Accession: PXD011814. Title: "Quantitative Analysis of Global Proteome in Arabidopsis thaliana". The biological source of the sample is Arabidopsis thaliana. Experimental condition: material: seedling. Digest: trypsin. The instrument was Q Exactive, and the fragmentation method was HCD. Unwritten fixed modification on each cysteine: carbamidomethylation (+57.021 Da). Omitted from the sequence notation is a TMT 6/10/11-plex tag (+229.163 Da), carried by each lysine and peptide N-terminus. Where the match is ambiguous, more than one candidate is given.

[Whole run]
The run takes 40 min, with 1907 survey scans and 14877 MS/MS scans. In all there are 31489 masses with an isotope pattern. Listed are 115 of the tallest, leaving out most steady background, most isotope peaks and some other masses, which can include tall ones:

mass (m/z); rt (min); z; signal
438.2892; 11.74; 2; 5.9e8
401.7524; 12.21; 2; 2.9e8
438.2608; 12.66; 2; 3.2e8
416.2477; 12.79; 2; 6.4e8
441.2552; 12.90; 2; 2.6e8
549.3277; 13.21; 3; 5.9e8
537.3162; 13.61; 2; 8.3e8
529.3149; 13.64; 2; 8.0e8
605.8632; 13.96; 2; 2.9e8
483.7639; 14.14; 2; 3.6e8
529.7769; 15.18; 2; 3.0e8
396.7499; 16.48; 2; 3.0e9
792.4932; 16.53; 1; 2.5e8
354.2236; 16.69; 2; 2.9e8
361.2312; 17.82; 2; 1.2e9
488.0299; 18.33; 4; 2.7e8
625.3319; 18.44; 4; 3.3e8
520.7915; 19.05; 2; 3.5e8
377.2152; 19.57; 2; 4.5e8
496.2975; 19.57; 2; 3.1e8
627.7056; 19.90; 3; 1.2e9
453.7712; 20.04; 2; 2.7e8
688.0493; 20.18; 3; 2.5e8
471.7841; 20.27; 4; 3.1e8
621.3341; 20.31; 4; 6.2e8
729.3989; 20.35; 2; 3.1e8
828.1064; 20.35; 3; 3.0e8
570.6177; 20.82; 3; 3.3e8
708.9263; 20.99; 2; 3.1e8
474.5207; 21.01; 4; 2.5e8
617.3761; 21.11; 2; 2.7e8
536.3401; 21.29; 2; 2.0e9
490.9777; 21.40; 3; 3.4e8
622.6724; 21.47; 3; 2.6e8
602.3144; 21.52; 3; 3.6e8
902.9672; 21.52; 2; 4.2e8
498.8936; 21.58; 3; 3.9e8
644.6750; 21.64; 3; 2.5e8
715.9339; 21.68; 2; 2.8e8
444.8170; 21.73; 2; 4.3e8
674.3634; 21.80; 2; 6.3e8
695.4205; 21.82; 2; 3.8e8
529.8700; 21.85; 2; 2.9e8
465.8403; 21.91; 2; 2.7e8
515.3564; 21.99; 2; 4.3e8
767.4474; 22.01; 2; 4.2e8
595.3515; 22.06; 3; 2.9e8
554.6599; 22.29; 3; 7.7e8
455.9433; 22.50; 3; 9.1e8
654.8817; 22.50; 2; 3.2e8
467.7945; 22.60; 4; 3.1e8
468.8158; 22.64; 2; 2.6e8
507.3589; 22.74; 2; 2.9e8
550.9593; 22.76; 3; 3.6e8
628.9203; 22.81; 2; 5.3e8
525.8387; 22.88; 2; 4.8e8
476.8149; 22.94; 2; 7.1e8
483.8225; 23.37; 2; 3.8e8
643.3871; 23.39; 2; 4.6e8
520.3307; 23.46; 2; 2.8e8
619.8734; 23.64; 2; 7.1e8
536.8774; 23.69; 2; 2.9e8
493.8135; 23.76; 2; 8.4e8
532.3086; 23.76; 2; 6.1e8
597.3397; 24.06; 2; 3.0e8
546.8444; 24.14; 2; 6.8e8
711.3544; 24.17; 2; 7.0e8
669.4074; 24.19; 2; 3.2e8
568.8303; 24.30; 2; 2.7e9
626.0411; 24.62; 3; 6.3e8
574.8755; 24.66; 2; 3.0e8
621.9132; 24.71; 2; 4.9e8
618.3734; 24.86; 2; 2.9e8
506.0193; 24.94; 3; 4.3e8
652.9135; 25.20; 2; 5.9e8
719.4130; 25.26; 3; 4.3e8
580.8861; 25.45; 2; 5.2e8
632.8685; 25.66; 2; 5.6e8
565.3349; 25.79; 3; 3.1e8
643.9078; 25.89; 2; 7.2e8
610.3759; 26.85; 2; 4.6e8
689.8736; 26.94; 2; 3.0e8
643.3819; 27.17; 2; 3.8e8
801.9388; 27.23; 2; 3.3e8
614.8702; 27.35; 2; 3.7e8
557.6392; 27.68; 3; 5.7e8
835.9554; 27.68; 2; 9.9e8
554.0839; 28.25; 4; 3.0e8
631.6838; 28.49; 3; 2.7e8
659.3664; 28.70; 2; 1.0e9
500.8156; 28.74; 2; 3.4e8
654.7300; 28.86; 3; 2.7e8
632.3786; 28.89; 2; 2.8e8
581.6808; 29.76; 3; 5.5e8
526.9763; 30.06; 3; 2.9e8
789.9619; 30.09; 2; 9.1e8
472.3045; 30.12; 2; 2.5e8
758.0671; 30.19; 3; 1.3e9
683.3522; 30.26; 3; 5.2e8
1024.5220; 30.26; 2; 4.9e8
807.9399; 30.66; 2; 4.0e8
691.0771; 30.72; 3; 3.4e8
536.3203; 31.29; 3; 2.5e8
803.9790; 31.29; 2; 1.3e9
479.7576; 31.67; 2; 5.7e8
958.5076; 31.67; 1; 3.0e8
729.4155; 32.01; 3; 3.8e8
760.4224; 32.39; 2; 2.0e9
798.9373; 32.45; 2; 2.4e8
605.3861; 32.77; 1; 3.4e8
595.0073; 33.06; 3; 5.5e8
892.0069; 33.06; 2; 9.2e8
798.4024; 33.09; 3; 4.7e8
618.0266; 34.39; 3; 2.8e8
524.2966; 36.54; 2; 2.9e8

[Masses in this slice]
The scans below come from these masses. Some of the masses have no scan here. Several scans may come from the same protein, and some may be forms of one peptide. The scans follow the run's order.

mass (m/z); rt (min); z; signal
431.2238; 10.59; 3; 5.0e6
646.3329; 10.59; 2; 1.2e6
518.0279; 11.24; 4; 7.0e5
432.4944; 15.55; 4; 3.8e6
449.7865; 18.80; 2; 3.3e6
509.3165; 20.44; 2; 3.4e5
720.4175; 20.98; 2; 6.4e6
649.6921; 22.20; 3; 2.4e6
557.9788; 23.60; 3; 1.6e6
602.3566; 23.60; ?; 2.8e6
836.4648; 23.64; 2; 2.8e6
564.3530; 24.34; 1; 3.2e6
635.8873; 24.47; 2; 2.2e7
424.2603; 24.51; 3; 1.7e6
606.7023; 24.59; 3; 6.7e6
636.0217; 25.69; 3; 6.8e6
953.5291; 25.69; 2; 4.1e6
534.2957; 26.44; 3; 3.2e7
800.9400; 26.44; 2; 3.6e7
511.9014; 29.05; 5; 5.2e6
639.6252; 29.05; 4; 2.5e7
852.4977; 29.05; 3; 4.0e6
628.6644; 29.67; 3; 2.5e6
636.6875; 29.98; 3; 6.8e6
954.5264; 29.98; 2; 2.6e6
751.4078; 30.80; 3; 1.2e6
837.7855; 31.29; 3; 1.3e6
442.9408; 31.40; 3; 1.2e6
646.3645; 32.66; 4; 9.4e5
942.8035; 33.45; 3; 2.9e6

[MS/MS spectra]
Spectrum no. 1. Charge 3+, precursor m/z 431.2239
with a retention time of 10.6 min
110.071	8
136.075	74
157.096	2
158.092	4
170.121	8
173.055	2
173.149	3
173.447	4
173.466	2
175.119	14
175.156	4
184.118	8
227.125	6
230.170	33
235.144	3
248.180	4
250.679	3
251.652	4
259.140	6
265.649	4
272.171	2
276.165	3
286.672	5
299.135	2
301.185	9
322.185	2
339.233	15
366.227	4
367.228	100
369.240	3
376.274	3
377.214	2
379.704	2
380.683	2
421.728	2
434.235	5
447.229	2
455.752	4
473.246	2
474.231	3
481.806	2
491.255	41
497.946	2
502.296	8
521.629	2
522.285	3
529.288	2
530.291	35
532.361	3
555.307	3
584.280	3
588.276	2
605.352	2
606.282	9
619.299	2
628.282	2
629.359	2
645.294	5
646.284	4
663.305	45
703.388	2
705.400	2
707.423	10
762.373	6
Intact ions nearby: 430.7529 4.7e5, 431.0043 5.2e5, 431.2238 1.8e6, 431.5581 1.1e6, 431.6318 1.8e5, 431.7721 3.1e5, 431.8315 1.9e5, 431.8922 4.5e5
Call: HYVGDGGTTR
Confidence: 99%
Assigned peaks: Imm-H = 110.071, Imm-Y = 136.075, internal VG = 157.096, y1-NH3 = 158.092, internal GD = 173.055, y1 = 175.119, b1++ = 184.118, tag ion = 230.170, y2-NH3 = 259.140, b2++ = 265.649, y2 = 276.165, a1 = 339.233, b1 = 367.228, y3 = 377.214, y4 = 434.235, y5-H2O = 473.246, y5-NH3 = 474.231, y5 = 491.255, a2 = 502.296, b2 = 530.291, y6-H2O = 588.276, y6 = 606.282, b3 = 629.359, y7-H2O = 645.294, y7-NH3 = 646.284, y7 = 663.305, y8 = 762.373

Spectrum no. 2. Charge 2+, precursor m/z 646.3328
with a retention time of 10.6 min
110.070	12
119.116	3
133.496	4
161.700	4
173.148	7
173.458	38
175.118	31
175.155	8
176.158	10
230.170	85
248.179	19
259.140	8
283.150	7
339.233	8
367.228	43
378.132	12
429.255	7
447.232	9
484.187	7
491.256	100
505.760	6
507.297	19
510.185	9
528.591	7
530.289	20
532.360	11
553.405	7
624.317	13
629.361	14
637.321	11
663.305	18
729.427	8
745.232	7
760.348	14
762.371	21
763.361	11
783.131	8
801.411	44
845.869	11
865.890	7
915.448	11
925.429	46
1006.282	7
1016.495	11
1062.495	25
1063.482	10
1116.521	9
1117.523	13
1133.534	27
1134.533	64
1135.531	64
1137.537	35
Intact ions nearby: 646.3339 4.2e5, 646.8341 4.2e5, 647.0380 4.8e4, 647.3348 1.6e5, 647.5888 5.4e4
The same neutral mass as scan 1, in a different charge state and at about the same time. The peaks in common include scan 1's b1, b2, b3, y1, y5, y7 and y8.
Call: HYVGDGGTTR
Confidence: 99%
Assigned peaks: Imm-H = 110.070, y1 = 175.118, tag ion = 230.170, y2-NH3 = 259.140, a1 = 339.233, b1 = 367.228, y5 = 491.256, b2 = 530.289, b3 = 629.361, p-H2O++ = 637.321, y7 = 663.305, y8 = 762.371, b5 = 801.411, b7 = 915.448, y9 = 925.429, b8 = 1016.495

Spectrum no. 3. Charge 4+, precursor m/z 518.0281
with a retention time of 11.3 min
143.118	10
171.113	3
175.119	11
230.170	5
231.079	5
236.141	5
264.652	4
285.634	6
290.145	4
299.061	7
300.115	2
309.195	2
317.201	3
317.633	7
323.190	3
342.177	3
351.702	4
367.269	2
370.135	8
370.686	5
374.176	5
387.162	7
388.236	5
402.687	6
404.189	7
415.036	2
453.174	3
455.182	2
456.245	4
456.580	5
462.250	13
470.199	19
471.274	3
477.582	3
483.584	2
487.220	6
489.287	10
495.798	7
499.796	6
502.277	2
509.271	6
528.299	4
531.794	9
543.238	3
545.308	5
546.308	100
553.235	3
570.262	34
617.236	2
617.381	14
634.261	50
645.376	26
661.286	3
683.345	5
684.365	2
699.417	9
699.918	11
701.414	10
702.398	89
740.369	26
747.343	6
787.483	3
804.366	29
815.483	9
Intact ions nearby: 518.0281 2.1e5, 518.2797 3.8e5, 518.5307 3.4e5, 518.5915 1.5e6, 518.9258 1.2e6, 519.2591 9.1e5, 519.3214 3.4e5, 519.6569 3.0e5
Call: HKEHIAAYGEGNER
Confidence: 90%
Assigned peaks: y1 = 175.119, tag ion = 230.170, b9+++ = 489.287, b4++ = 495.798, y6 = 661.286

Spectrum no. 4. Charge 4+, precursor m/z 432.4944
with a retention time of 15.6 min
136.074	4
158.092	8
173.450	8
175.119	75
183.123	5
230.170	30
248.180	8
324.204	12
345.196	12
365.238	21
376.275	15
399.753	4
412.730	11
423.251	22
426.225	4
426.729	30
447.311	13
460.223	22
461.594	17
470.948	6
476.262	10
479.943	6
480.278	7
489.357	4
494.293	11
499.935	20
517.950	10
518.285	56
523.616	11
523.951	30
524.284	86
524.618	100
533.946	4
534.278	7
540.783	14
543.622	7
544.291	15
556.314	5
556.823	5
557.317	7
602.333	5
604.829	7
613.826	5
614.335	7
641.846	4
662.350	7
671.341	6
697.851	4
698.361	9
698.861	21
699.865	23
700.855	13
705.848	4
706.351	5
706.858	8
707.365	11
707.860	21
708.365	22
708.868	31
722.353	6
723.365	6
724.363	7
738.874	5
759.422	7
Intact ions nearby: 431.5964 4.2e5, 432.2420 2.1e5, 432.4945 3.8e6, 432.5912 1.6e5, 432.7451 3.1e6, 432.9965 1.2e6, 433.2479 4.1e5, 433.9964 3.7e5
Call: no reliable match

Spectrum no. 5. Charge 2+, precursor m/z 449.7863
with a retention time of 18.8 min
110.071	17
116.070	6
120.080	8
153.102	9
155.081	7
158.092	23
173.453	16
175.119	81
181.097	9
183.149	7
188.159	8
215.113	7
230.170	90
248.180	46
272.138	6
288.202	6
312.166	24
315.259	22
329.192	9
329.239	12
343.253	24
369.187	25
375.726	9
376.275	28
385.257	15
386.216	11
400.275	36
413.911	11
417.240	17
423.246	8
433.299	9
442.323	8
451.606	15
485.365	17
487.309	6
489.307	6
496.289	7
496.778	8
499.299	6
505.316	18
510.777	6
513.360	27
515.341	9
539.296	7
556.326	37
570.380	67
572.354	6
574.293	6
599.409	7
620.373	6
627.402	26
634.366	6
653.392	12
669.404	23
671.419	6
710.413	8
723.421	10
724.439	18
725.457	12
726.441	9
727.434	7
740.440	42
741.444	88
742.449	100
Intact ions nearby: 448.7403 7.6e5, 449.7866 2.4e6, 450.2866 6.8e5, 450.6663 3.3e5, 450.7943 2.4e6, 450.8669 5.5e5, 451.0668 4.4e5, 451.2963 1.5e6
Call: IGIGPGR
Confidence: 95%
Assigned peaks: y1-NH3 = 158.092, y1 = 175.119, y2-NH3 = 215.113, tag ion = 230.170, y3-NH3 = 312.166, a1 = 315.259, y3 = 329.192, b1 = 343.253, y4-NH3 = 369.187, y4 = 386.216, b2 = 400.275, a3 = 485.365, y5 = 499.299, b3 = 513.360, y6-NH3 = 539.296, y6 = 556.326, b4 = 570.380

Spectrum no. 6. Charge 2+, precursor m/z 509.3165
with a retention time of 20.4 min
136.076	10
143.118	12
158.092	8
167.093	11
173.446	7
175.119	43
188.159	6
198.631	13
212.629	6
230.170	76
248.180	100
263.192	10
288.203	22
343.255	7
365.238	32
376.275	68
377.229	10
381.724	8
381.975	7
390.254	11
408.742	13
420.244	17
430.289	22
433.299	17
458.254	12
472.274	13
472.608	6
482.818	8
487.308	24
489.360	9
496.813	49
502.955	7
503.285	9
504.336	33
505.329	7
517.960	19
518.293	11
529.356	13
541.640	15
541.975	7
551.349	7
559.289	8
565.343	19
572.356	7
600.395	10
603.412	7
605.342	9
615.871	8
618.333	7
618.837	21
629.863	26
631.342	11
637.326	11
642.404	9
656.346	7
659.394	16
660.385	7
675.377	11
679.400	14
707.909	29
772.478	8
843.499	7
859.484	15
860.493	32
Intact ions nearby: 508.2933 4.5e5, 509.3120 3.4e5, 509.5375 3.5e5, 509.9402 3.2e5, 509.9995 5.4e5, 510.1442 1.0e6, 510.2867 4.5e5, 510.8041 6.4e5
Call: LSAASLAR
Confidence: 50%
Other candidates: LSVSNLR, 30%; none of these, 20%
Another sequence also explains some of the peaks.
Assigned peaks, taking the likeliest candidate: y1-NH3 = 158.092, y1 = 175.119, tag ion = 230.170, b1 = 343.255, b2 = 430.289, b4 = 572.356, b5 = 659.394, y7 = 675.377, b6 = 772.478

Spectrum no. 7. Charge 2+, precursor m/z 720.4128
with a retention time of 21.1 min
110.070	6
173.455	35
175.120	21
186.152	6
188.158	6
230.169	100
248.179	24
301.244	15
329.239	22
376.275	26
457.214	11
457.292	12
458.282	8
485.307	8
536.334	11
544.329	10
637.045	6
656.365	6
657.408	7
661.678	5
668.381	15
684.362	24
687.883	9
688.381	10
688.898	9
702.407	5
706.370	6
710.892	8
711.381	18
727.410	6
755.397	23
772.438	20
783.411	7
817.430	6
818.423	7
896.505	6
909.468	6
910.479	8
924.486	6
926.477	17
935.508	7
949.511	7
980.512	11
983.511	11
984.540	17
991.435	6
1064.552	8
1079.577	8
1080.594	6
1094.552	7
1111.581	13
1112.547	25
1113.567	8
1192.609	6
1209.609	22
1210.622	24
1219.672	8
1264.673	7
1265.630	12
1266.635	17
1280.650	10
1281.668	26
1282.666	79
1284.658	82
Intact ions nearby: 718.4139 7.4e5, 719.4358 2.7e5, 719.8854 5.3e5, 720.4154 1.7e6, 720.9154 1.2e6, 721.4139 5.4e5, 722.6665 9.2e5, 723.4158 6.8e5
Call: VQSIDYEK
Confidence: 99%
Assigned peaks: tag ion = 230.169, a1 = 301.244, b1 = 329.239, y1 = 376.275, b2 = 457.292, b3 = 544.329, b4 = 657.408, y3 = 668.381, b5 = 772.438, y4 = 783.411, y5 = 896.505, b6 = 935.508, y6 = 983.511, b7 = 1064.552, y7-NH3 = 1094.552, y7 = 1111.581

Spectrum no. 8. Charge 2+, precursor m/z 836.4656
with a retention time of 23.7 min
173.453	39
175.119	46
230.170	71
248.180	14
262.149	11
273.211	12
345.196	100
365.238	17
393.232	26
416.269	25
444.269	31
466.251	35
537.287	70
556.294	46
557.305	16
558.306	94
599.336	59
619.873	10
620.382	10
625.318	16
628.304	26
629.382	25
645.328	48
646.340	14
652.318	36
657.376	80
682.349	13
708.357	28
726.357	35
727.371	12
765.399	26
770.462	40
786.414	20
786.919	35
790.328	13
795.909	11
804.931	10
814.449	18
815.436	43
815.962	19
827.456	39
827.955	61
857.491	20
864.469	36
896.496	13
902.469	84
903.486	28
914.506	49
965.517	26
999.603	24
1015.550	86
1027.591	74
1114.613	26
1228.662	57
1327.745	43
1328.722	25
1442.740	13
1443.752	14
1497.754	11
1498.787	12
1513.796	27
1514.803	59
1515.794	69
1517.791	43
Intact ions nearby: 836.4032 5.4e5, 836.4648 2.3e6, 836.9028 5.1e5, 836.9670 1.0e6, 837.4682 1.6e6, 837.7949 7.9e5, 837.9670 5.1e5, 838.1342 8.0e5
Call: DVNVISGLPANTSR
Confidence: 99%
Assigned peaks: y1 = 175.119, tag ion = 230.170, y2 = 262.149, b1 = 345.196, a2 = 416.269, b2 = 444.269, b3 = 558.306, y6-NH3 = 628.304, a4 = 629.382, y6 = 645.328, b4 = 657.376, b5 = 770.462, y8 = 815.436, p-H2O++ = 827.456, p-NH3++ = 827.955, b6 = 857.491, b7-H2O = 896.496, y9 = 902.469, b7 = 914.506, a8 = 999.603, y10 = 1015.550, b8 = 1027.591, y11 = 1114.613, y12 = 1228.662, y13 = 1327.745

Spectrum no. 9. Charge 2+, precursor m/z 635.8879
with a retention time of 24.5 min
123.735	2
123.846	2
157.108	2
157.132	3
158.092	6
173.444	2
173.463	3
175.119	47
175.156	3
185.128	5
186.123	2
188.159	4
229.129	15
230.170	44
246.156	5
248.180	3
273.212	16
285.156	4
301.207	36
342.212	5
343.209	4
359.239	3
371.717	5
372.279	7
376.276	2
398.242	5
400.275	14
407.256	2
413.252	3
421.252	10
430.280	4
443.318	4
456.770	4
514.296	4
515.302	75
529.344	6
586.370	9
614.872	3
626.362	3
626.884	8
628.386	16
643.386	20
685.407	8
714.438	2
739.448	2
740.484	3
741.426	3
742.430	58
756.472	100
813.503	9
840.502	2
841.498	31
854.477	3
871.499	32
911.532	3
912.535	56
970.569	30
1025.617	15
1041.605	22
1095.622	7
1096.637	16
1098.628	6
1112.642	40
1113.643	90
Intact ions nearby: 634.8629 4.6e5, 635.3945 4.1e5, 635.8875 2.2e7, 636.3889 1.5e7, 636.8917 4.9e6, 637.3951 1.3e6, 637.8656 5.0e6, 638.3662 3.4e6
Call: AVDIGGVAIAR
Confidence: 99%
Assigned peaks: y1-H2O = 157.108, internal AI-CO = 157.132, y1-NH3 = 158.092, y1 = 175.119, internal AI = 185.128, y2-NH3 = 229.129, tag ion = 230.170, y2 = 246.156, a1 = 273.212, internal GGVA = 285.156, b1 = 301.207, y3-NH3 = 342.212, y3 = 359.239, a2 = 372.279, b2 = 400.275, y4-NH3 = 413.252, y4 = 430.280, b3 = 515.302, y5 = 529.344, y6 = 586.370, y7-NH3 = 626.362, p-H2O++ = 626.884, b4 = 628.386, y7 = 643.386, b5 = 685.407, a6 = 714.438, y8-NH3 = 739.448, b6 = 742.430, y8 = 756.472, a7 = 813.503, b7 = 841.498, y9-NH3 = 854.477, y9 = 871.499, b8 = 912.535, y10 = 970.569, b9 = 1025.617

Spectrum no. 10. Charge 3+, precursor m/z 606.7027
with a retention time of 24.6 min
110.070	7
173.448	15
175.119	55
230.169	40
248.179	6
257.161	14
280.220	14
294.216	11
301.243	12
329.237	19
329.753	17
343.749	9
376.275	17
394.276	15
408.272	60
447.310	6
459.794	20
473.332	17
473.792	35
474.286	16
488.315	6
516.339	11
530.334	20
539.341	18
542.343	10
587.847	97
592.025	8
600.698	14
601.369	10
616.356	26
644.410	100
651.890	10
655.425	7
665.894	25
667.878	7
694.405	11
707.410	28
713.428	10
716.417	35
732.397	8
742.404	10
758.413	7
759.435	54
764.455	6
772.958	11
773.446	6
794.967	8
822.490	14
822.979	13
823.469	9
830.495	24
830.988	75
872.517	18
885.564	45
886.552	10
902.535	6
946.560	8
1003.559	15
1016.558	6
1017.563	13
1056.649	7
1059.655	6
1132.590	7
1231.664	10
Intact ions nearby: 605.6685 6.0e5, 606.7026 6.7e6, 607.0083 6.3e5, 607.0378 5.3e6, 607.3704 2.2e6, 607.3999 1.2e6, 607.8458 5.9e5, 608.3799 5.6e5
Call: KVEMLDGVTIVR
Confidence: 99%
Assigned peaks: y1 = 175.119, tag ion = 230.169, y2-NH3 = 257.161, b1++ = 294.216, b2++ = 343.749, b3++ = 408.272, b4++ = 473.792, y4 = 488.315, b5++ = 530.334, b6++ = 587.847, p-H2O+++ = 600.698, b7++ = 616.356, y6 = 644.410, b8++ = 665.894, b9-H2O++ = 707.410, b9++ = 716.417, y7-NH3 = 742.404, y7 = 759.435, b10++ = 772.958, b11++ = 822.490, y8 = 872.517, y9 = 1003.559, b5 = 1059.655, y10 = 1132.590, y11 = 1231.664

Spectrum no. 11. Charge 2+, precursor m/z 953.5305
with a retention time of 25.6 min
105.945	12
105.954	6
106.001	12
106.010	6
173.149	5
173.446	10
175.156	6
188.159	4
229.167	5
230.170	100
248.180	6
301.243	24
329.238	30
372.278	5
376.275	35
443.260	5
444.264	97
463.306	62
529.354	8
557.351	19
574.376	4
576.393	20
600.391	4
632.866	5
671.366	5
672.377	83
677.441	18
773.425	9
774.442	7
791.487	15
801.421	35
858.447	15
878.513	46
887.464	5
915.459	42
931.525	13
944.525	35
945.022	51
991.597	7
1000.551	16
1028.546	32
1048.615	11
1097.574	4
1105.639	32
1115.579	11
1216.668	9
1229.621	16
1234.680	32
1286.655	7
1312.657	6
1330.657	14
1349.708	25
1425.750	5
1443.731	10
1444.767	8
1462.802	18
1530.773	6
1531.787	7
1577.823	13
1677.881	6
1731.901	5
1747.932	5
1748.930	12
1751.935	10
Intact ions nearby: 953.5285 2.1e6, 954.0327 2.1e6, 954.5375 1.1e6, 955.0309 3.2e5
Call: VDIDEGGISNTISK
Confidence: 99%
Assigned peaks: tag ion = 230.170, a1 = 301.243, b1 = 329.238, y1 = 376.275, b2 = 444.264, y2 = 463.306, a3 = 529.354, b3 = 557.351, y3 = 576.393, b4 = 672.377, y4 = 677.441, a5 = 773.425, y5 = 791.487, b5 = 801.421, b6 = 858.447, y6 = 878.513, a7 = 887.464, b7 = 915.459, p-H2O++ = 944.525, p-NH3++ = 945.022, y7 = 991.597, a8 = 1000.551, b8 = 1028.546, y8 = 1048.615, b9-H2O = 1097.574, y9 = 1105.639, b9 = 1115.579, y10-H2O = 1216.668, b10 = 1229.621, y10 = 1234.680, b11-H2O = 1312.657, b11 = 1330.657, y11 = 1349.708, b12-H2O = 1425.750, y12-H2O = 1444.767, y12 = 1462.802, b13 = 1530.773, b13 isotope = 1531.787, y13 = 1577.823

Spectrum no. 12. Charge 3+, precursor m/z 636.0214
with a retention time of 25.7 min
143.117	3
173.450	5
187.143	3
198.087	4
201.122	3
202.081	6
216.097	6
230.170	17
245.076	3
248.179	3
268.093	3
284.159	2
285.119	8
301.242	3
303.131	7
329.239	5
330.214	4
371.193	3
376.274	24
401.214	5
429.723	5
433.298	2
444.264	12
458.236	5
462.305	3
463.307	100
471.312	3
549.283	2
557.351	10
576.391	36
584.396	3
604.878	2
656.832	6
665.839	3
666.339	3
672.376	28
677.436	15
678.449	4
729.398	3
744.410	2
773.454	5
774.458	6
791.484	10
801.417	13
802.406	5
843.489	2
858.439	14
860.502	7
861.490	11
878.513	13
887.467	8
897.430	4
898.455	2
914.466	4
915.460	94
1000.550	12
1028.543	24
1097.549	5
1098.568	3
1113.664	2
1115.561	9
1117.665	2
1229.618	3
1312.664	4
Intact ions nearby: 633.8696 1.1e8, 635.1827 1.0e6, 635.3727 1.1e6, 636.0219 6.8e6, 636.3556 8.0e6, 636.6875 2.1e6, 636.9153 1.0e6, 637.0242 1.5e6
The same neutral mass as scan 11, in a different charge state and at about the same time. Recurring here: scan 11's b8, b10, y1, y2, y3, y4, y5 and y6.
Call: VDIDEGGISNTISK
Confidence: 99%
Assigned peaks: internal NT-H2O = 198.087, internal IS = 201.122, internal SN = 202.081, internal NT = 216.097, tag ion = 230.170, internal DE = 245.076, internal SNT-H2O = 285.119, a1 = 301.242, internal SNT = 303.131, b1 = 329.239, y4-H2O++ = 330.214, y1 = 376.274, b2 = 444.264, y2 = 463.307, b3 = 557.351, y3 = 576.391, b4 = 672.376, y4 = 677.436, y5-NH3 = 774.458, y5 = 791.484, b5 = 801.417, b6 = 858.439, y6-H2O = 860.502, y6-NH3 = 861.490, y6 = 878.513, a7 = 887.467, b7 = 915.460, a8 = 1000.550, b8 = 1028.543, b10 = 1229.618, b11-H2O = 1312.664

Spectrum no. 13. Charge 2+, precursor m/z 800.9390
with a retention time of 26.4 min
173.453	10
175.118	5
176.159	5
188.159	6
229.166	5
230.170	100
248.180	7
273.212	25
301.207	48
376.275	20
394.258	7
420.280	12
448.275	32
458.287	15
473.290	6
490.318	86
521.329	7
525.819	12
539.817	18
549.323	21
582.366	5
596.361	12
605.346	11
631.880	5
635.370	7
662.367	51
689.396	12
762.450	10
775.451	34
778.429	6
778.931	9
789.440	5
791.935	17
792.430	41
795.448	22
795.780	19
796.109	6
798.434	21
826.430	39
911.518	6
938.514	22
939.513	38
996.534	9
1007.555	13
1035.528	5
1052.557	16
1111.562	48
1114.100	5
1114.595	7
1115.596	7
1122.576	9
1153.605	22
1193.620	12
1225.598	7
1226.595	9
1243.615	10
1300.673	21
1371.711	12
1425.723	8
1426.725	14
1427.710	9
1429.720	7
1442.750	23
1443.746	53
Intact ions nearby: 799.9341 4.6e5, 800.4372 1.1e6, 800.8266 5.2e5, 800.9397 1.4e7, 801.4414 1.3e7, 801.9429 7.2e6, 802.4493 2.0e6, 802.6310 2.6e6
Call: AFTNYLGDNK
Confidence: 99%
Assigned peaks: tag ion = 230.170, a1 = 273.212, b1 = 301.207, y1 = 376.275, a2 = 420.280, b2 = 448.275, y2-NH3 = 473.290, y2 = 490.318, a3 = 521.329, b3 = 549.323, y3 = 605.346, y4 = 662.367, y5 = 775.451, p-H2O++ = 791.935, p-NH3++ = 792.430, a5 = 798.434, b5 = 826.430, a6 = 911.518, y6 = 938.514, b6 = 939.513, b7 = 996.534, y7-NH3 = 1035.528, y7 = 1052.557, b8 = 1111.562, y8 = 1153.605, b9 = 1225.598, b9 isotope = 1226.595, y9 = 1300.673

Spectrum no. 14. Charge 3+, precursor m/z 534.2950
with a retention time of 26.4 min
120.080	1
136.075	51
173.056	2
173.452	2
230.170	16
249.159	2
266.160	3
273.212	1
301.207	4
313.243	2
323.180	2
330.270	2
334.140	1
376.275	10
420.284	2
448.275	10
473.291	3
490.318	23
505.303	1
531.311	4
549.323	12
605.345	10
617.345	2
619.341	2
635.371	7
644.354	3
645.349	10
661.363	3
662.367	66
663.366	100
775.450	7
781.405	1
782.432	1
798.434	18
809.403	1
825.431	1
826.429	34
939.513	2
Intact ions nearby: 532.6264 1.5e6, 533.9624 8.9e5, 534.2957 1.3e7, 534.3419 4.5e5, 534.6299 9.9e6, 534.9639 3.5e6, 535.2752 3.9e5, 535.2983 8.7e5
The same neutral mass as scan 13, in a different charge state and at about the same time. Shared peaks include that scan's b3, b5, b6, y1, y2, y3, y4 and y5.
Call: AFTNYLGDNK
Confidence: 99%
Assigned peaks: Imm-F = 120.080, Imm-Y = 136.075, internal GD = 173.056, tag ion = 230.170, a1 = 273.212, b1 = 301.207, y1 = 376.275, a2 = 420.284, b2 = 448.275, y2-NH3 = 473.291, y2 = 490.318, b3-H2O = 531.311, b3 = 549.323, y3 = 605.345, a4 = 635.371, y4-H2O = 644.354, b4-H2O = 645.349, y4 = 662.367, b4 = 663.366, y5 = 775.450, a5 = 798.434, b5-NH3 = 809.403, b5 = 826.429, b6 = 939.513

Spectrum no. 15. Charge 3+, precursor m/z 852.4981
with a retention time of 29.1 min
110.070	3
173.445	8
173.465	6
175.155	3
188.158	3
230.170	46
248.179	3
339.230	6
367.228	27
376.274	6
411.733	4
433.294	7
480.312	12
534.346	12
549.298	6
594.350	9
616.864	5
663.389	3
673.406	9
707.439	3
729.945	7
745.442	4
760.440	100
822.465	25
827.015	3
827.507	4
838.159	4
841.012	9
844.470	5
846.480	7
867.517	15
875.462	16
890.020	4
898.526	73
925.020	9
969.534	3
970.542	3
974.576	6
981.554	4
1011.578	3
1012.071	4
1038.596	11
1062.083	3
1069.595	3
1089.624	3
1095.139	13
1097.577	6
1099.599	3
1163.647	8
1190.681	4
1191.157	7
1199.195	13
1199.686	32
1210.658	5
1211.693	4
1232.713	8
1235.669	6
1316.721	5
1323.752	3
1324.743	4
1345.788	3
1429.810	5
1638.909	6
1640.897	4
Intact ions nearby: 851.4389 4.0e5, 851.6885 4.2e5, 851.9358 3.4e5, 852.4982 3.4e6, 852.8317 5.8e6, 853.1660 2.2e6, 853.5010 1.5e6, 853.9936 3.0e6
Call: HLNLDFQLIKDPETGK
Confidence: 99%
Assigned peaks: Imm-H = 110.070, tag ion = 230.170, a1 = 339.230, b1 = 367.228, y1 = 376.274, b5++ = 411.733, y2 = 433.294, b2 = 480.312, y3 = 534.346, b7++ = 549.298, b3 = 594.350, y7++ = 616.864, y4 = 663.389, y8++ = 673.406, b4 = 707.439, y9++ = 729.945, y5 = 760.440, b5 = 822.465, b10++ = 841.012, p-H2O+++ = 846.480, y11++ = 867.517, y6 = 875.462, b11-NH3++ = 890.020, b11++ = 898.526, y12++ = 925.020, b6 = 969.534, b6 isotope = 970.542, y13++ = 981.554, b13++ = 1011.578, b13++ isotope = 1012.071, y14++ = 1038.596, b14++ = 1062.083, a7 = 1069.595, y15++ = 1095.139, b7 = 1097.577, b8 = 1210.658, y7 = 1232.713, b9 = 1323.752, y8 = 1345.788

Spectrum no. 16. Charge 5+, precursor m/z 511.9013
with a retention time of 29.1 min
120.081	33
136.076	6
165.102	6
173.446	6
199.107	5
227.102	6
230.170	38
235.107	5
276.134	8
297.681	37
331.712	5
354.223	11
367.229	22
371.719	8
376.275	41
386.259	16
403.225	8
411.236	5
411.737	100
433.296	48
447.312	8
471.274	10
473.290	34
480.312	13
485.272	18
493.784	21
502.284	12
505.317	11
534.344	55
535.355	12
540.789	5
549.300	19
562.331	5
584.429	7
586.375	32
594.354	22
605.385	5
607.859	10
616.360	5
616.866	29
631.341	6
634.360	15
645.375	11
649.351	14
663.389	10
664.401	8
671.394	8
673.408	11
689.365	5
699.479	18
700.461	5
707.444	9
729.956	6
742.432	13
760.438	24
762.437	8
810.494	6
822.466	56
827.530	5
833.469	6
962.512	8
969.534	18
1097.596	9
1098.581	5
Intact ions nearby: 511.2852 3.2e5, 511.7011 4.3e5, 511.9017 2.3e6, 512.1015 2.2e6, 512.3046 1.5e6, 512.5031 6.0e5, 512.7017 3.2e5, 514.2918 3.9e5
Same neutral mass as scan 15, at another charge and at about the same time. Shared peaks include scan 15's y1, y2, y3, y4, y5, y7++, y8++ and y9++.
Call: HLNLDFQLIKDPETGK
Confidence: 99%
Assigned peaks: Imm-F = 120.081, internal PE-CO = 199.107, internal PE = 227.102, tag ion = 230.170, internal FQ = 276.134, b3++ = 297.681, b4++ = 354.223, b1 = 367.229, y5-H2O++ = 371.719, y1 = 376.275, b5-NH3++ = 403.225, b5++ = 411.737, y2 = 433.296, internal KD = 473.290, b2 = 480.312, b6++ = 485.272, y3 = 534.344, b7-NH3++ = 540.789, b7++ = 549.300, internal LIK = 584.429, internal IKD = 586.375, b3 = 594.354, y7-H2O++ = 607.859, y7++ = 616.866, y4-H2O = 645.375, y4 = 663.389, y8-H2O++ = 664.401, y8++ = 673.408, b4 = 707.444, y9++ = 729.956, y5-H2O = 742.432, y5 = 760.438, b5 = 822.466, b6 = 969.534, b7 = 1097.596

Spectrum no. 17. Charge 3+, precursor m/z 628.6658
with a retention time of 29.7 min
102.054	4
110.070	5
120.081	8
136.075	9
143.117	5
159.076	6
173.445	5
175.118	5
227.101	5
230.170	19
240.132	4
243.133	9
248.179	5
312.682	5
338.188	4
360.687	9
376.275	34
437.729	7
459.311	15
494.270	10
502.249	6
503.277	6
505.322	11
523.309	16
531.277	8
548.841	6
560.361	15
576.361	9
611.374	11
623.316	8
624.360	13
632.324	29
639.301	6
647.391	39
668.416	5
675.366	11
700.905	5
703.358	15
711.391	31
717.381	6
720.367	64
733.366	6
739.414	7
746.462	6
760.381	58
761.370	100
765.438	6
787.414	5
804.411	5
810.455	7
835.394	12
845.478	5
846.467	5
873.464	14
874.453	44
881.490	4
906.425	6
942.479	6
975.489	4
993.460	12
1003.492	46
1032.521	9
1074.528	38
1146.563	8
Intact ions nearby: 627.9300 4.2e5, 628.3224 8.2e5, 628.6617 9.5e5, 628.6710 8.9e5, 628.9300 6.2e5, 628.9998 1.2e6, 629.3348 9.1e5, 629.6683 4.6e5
Call: SWEELEAVSTM(ox)K
Confidence: 99%
Assigned peaks: Imm-E = 102.054, tag ion = 230.170, internal EL = 243.133, y3++ = 312.682, y1 = 376.275, y2-CH4SO = 459.311, b2 = 503.277, y2 = 523.309, y3-CH4SO = 560.361, y3 = 624.360, b3 = 632.324, y4-CH4SO = 647.391, y4 = 711.391, a4 = 733.366, y5-CH4SO = 746.462, b4 = 761.370, y5 = 810.455, b5 = 874.453, y6 = 881.490, b6 = 1003.492, b7 = 1074.528
Probably mixed in: FPQDSVELYAEK, 3+, precursor 628.68. Ions: b4 = 717.381, y4 = 739.414, b5 = 804.411, b7 = 1032.521

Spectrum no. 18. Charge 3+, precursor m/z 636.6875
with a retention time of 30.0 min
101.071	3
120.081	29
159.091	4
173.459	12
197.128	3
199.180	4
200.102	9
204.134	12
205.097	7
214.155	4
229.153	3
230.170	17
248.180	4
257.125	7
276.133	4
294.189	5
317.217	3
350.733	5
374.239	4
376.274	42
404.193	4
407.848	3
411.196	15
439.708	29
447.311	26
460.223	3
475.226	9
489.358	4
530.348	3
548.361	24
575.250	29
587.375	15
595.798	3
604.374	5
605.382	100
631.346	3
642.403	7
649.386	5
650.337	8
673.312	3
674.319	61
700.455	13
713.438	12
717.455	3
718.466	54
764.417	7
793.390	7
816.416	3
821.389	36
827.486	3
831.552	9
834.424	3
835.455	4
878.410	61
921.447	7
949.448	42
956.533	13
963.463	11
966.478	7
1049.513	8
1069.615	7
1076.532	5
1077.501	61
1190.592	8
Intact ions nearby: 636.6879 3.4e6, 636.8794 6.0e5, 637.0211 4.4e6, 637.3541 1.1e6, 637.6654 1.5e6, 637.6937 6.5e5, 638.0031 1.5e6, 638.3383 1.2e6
Call: DDDVFGAQIIGTAK
Confidence: 99%
Assigned peaks: Imm-Q = 101.071, Imm-F = 120.081, internal AQ = 200.102, internal FG = 205.097, tag ion = 230.170, internal GAQ = 257.125, internal FGA = 276.133, y4-H2O++ = 294.189, y5-H2O++ = 350.733, y1 = 376.274, internal FGAQ = 404.193, y2 = 447.311, b2 = 460.223, y3-H2O = 530.348, y3 = 548.361, b3 = 575.250, y4-H2O = 587.375, y4 = 605.382, b4 = 674.319, y5-H2O = 700.455, y5 = 718.466, a5 = 793.390, b5 = 821.389, y6 = 831.552, b6 = 878.410, a7 = 921.447, b7 = 949.448, a8 = 1049.513, b8 = 1077.501, b9 = 1190.592
Probably mixed in: DFTGPSELADCLK, 3+, precursor 637.67. Ions: y2 = 489.358, y3 = 649.386, b4 = 650.337, y4 = 764.417, b6 = 834.424, y5 = 835.455, b7 = 963.463

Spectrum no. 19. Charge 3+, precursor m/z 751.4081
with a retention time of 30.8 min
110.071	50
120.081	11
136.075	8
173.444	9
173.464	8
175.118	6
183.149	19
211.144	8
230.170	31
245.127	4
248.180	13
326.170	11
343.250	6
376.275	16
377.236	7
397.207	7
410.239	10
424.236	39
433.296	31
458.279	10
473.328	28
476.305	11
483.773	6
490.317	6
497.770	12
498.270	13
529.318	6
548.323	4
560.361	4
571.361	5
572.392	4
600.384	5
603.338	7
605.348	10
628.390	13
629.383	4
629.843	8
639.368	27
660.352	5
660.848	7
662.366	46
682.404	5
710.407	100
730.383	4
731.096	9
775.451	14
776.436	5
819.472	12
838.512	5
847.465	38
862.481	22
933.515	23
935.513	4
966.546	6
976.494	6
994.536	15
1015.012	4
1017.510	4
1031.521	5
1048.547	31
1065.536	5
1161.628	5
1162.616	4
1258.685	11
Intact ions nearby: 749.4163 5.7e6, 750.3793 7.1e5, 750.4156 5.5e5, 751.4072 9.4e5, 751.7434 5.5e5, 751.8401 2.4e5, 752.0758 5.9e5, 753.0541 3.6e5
Call: FVYAHFPIN(deam)ASIGGDGK
Confidence: 99%
Assigned peaks: Imm-H = 110.071, Imm-F = 120.081, Imm-Y = 136.075, internal PI-CO = 183.149, internal PI = 211.144, tag ion = 230.170, internal FP = 245.127, internal PIN(deam) = 326.170, y1 = 376.275, b1 = 377.236, internal PIN(deam)A = 397.207, b5++ = 424.236, y2 = 433.296, b2 = 476.305, b6++ = 497.770, b6++ isotope = 498.270, y3 = 548.323, y4 = 605.348, y11++ = 629.843, b3 = 639.368, b9++ = 660.352, b9++ isotope = 660.848, y5 = 662.366, b4 = 710.407, b11-H2O++ = 730.383, y6 = 775.451, a5 = 819.472, b5 = 847.465, y7 = 862.481, y8 = 933.515, b6 = 994.536, y9-NH3 = 1031.521, y9 = 1048.547, y10 = 1161.628, y11 = 1258.685

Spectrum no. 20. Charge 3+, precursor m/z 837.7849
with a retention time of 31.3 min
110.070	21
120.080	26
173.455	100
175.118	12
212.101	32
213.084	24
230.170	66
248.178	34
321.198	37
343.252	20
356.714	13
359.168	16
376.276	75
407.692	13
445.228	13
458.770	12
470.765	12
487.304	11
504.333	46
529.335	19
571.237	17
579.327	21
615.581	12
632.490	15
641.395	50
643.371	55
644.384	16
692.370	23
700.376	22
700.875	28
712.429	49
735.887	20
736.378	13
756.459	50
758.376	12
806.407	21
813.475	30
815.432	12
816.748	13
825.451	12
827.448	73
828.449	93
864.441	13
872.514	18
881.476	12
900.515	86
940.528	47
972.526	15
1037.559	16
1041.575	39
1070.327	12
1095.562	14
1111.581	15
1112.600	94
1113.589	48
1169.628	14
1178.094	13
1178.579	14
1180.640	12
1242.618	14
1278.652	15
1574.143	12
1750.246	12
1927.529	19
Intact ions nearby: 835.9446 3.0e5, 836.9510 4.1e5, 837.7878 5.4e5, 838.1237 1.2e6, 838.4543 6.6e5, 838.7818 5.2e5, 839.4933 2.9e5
Call: IWNLGSPDPNFTLDAHQK
Confidence: 99%
Assigned peaks: Imm-H = 110.070, Imm-F = 120.080, internal PN = 212.101, internal PD = 213.084, tag ion = 230.170, y3++ = 321.198, b1 = 343.252, y4++ = 356.714, internal PNF = 359.168, y1 = 376.276, y6++ = 470.765, y2-NH3 = 487.304, y2 = 504.333, b2 = 529.335, y3 = 641.395, b3 = 643.371, y10++ = 700.376, y10++ isotope = 700.875, y4 = 712.429, b4 = 756.459, y12++ = 806.407, b5 = 813.475, y5 = 827.448, a6 = 872.514, b6 = 900.515, y6 = 940.528, y7 = 1041.575, b8-NH3 = 1095.562, b8 = 1112.600

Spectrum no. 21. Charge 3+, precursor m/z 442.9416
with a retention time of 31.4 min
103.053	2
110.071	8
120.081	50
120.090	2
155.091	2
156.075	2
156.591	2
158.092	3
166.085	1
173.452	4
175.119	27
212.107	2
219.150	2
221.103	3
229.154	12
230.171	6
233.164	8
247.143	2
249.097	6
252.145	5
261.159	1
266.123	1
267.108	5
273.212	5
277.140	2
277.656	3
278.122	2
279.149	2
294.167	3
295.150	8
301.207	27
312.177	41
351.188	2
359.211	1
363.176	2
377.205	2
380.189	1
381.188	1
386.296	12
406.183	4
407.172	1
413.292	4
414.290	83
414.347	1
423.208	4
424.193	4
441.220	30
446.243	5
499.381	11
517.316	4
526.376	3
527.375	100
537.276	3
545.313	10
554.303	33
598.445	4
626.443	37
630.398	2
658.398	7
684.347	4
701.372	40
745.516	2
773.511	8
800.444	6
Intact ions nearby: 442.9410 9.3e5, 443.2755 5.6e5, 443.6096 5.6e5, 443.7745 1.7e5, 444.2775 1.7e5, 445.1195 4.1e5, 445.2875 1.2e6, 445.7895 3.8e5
Call: ALLVFIEHR
Confidence: 99%
Assigned peaks: Imm-H = 110.071, Imm-F = 120.081, y2++ = 156.591, y1-NH3 = 158.092, y1 = 175.119, y3-H2O++ = 212.107, internal VF-CO = 219.150, tag ion = 230.171, internal FI-CO = 233.164, internal VF = 247.143, internal EH-H2O = 249.097, internal FI = 261.159, internal EH = 267.108, a1 = 273.212, y4++ = 277.656, y2-H2O = 294.167, y2-NH3 = 295.150, b1 = 301.207, y2 = 312.177, y5++ = 351.188, internal IEH = 380.189, a2 = 386.296, b2 = 414.290, y3-H2O = 423.208, y3-NH3 = 424.193, y3 = 441.220, a3 = 499.381, b3 = 527.375, y4-NH3 = 537.276, y4 = 554.303, a4 = 598.445, b4 = 626.443, y5-NH3 = 684.347, y5 = 701.372, a5 = 745.516, b5 = 773.511, y6 = 800.444

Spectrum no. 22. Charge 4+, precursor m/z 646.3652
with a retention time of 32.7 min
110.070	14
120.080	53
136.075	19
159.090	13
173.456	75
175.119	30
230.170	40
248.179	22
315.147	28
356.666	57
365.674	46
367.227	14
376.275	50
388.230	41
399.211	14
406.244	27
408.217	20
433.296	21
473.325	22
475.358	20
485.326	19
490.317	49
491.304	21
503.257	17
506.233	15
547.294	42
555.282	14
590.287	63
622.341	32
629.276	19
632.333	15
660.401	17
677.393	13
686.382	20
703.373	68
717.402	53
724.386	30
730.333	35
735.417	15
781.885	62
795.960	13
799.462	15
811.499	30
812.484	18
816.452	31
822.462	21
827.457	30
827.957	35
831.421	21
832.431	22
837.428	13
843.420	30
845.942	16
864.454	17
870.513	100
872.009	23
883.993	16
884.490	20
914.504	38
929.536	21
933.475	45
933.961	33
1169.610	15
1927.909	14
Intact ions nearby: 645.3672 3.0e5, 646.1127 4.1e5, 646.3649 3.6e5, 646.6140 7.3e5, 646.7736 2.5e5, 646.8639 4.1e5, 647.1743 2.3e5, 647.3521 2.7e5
Call: HM(ox)DTLPQKLDLLLSDAAAR
Confidence: 99%
Assigned peaks: Imm-H = 110.070, y1 = 175.119, tag ion = 230.170, b3++ = 315.147, b4-H2O++ = 356.666, b4++ = 365.674, b1 = 367.227, y4 = 388.230, y5 = 503.257, y6 = 590.287, y7 = 703.373, b4 = 730.333, y8 = 816.452, b10++ = 827.457, b10++ isotope = 827.957, b5 = 843.420, y14++ = 870.513, b11++ = 883.993, b11++ isotope = 884.490, y9 = 929.536

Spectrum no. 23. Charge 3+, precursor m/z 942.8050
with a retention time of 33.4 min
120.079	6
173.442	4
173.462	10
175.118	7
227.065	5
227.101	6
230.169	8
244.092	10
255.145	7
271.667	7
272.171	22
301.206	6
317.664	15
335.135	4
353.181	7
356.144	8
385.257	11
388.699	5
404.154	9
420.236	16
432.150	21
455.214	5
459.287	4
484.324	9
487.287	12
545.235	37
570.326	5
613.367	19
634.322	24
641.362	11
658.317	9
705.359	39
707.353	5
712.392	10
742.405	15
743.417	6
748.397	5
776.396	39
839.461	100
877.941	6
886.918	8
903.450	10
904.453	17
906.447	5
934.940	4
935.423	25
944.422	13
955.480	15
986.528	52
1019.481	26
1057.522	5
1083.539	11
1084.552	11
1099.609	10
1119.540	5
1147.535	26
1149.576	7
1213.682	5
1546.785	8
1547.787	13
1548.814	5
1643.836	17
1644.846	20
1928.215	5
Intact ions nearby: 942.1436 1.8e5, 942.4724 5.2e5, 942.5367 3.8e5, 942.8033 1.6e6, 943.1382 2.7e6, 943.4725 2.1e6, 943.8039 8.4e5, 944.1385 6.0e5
Call: ELAENCSEFVTTIVM(ox)QDDIIPR as its M+1 isotope
Confidence: 40%
Other candidates: DHNVFGATLVDHRDDAASSGASTPR as its M+1 isotope, 25%; none of these, 35%
Another sequence also explains some of the peaks.
Assigned peaks, taking the likeliest candidate: Imm-F = 120.079, y1 = 175.118, tag ion = 230.169, y2-NH3 = 255.145, y2 = 272.171, y3 = 385.257, y5 = 613.367, y9-H2O = 1084.552

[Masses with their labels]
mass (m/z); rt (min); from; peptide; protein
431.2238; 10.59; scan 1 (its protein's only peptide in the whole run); HYVGDGGTTR; BGLC3 (rests on one peptide)
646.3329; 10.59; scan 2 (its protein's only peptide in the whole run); HYVGDGGTTR; BGLC3 (rests on one peptide)
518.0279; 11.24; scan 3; HKEHIAAYGEGNER; GLN1-1 (or a close relative)
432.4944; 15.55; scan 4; no label; -
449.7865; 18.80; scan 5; IGIGPGR; PURA (or a close relative)
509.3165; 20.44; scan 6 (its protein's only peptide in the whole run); LSAASLAR (uncertain); MHK10.17, if the peptide is right (rests on one peptide)
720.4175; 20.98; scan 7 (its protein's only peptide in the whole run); VQSIDYEK; non-specific serine/threonine protein kinase (A0A178V7Z4) (rests on one peptide)
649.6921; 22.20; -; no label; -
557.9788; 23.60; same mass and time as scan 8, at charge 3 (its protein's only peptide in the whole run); DVNVISGLPANTSR; PYL1 (rests on one peptide)
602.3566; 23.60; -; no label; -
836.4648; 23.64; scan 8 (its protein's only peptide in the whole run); DVNVISGLPANTSR; PYL1 (rests on one peptide)
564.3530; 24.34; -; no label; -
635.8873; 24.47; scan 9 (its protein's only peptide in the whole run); AVDIGGVAIAR; At3g58140 (rests on one peptide)
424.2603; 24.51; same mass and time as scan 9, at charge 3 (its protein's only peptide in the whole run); AVDIGGVAIAR; At3g58140 (rests on one peptide)
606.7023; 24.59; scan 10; KVEMLDGVTIVR; RPL9B
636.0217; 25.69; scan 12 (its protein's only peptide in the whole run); VDIDEGGISNTISK; At2g35010 (rests on one peptide)
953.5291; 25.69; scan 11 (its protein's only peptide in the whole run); VDIDEGGISNTISK; At2g35010 (rests on one peptide)
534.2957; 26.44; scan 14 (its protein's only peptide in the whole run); AFTNYLGDNK; SFGH (rests on one peptide)
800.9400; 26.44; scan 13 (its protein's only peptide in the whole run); AFTNYLGDNK; SFGH (rests on one peptide)
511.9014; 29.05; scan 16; HLNLDFQLIKDPETGK; RPL9B
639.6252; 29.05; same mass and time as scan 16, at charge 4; HLNLDFQLIKDPETGK; RPL9B
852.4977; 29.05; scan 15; HLNLDFQLIKDPETGK; RPL9B
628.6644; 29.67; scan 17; SWEELEAVSTM(ox)K; Lysosomal Pro-X carboxypeptidase (A0A654EVN4)
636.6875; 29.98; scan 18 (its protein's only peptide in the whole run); DDDVFGAQIIGTAK; PLDDELTA (rests on one peptide)
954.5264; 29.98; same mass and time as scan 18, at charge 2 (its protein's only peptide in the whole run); DDDVFGAQIIGTAK; PLDDELTA (rests on one peptide)
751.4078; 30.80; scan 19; FVYAHFPIN(deam)ASIGGDGK; RPL9B
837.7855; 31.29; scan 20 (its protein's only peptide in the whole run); IWNLGSPDPNFTLDAHQK; At1g52360 (or a close relative) (rests on one peptide)
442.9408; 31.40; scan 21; ALLVFIEHR; Lysosomal Pro-X carboxypeptidase (A0A654EVN4)
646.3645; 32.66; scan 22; HM(ox)DTLPQKLDLLLSDAAAR; PURA
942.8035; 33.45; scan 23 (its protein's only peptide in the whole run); ELAENCSEFVTTIVM(ox)QDDIIPR as its M+1 isotope (only a guess); MHK10.17, if the peptide is right (rests on one peptide)

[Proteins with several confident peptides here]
- Scans 5 and 22: 2 peptides of Adenylosuccinate synthetase, chloroplastic (PURA, Q96529). These scans cover residues 219-237 and 478-484 of its 490 residues. 1 of the peptides could also come from a close relative.
- Scans 10, 15, 16 and 19: 3 peptides of Large ribosomal subunit protein uL6z/uL6y (RPL9B, P49209). These scans cover residues 40-55, 97-113 and 128-139 of its 194 residues.
- Scans 17 and 21: 2 peptides of Lysosomal Pro-X carboxypeptidase (At2g24280, A0A654EVN4). These scans cover residues 114-122 and 238-249 of its 494 residues.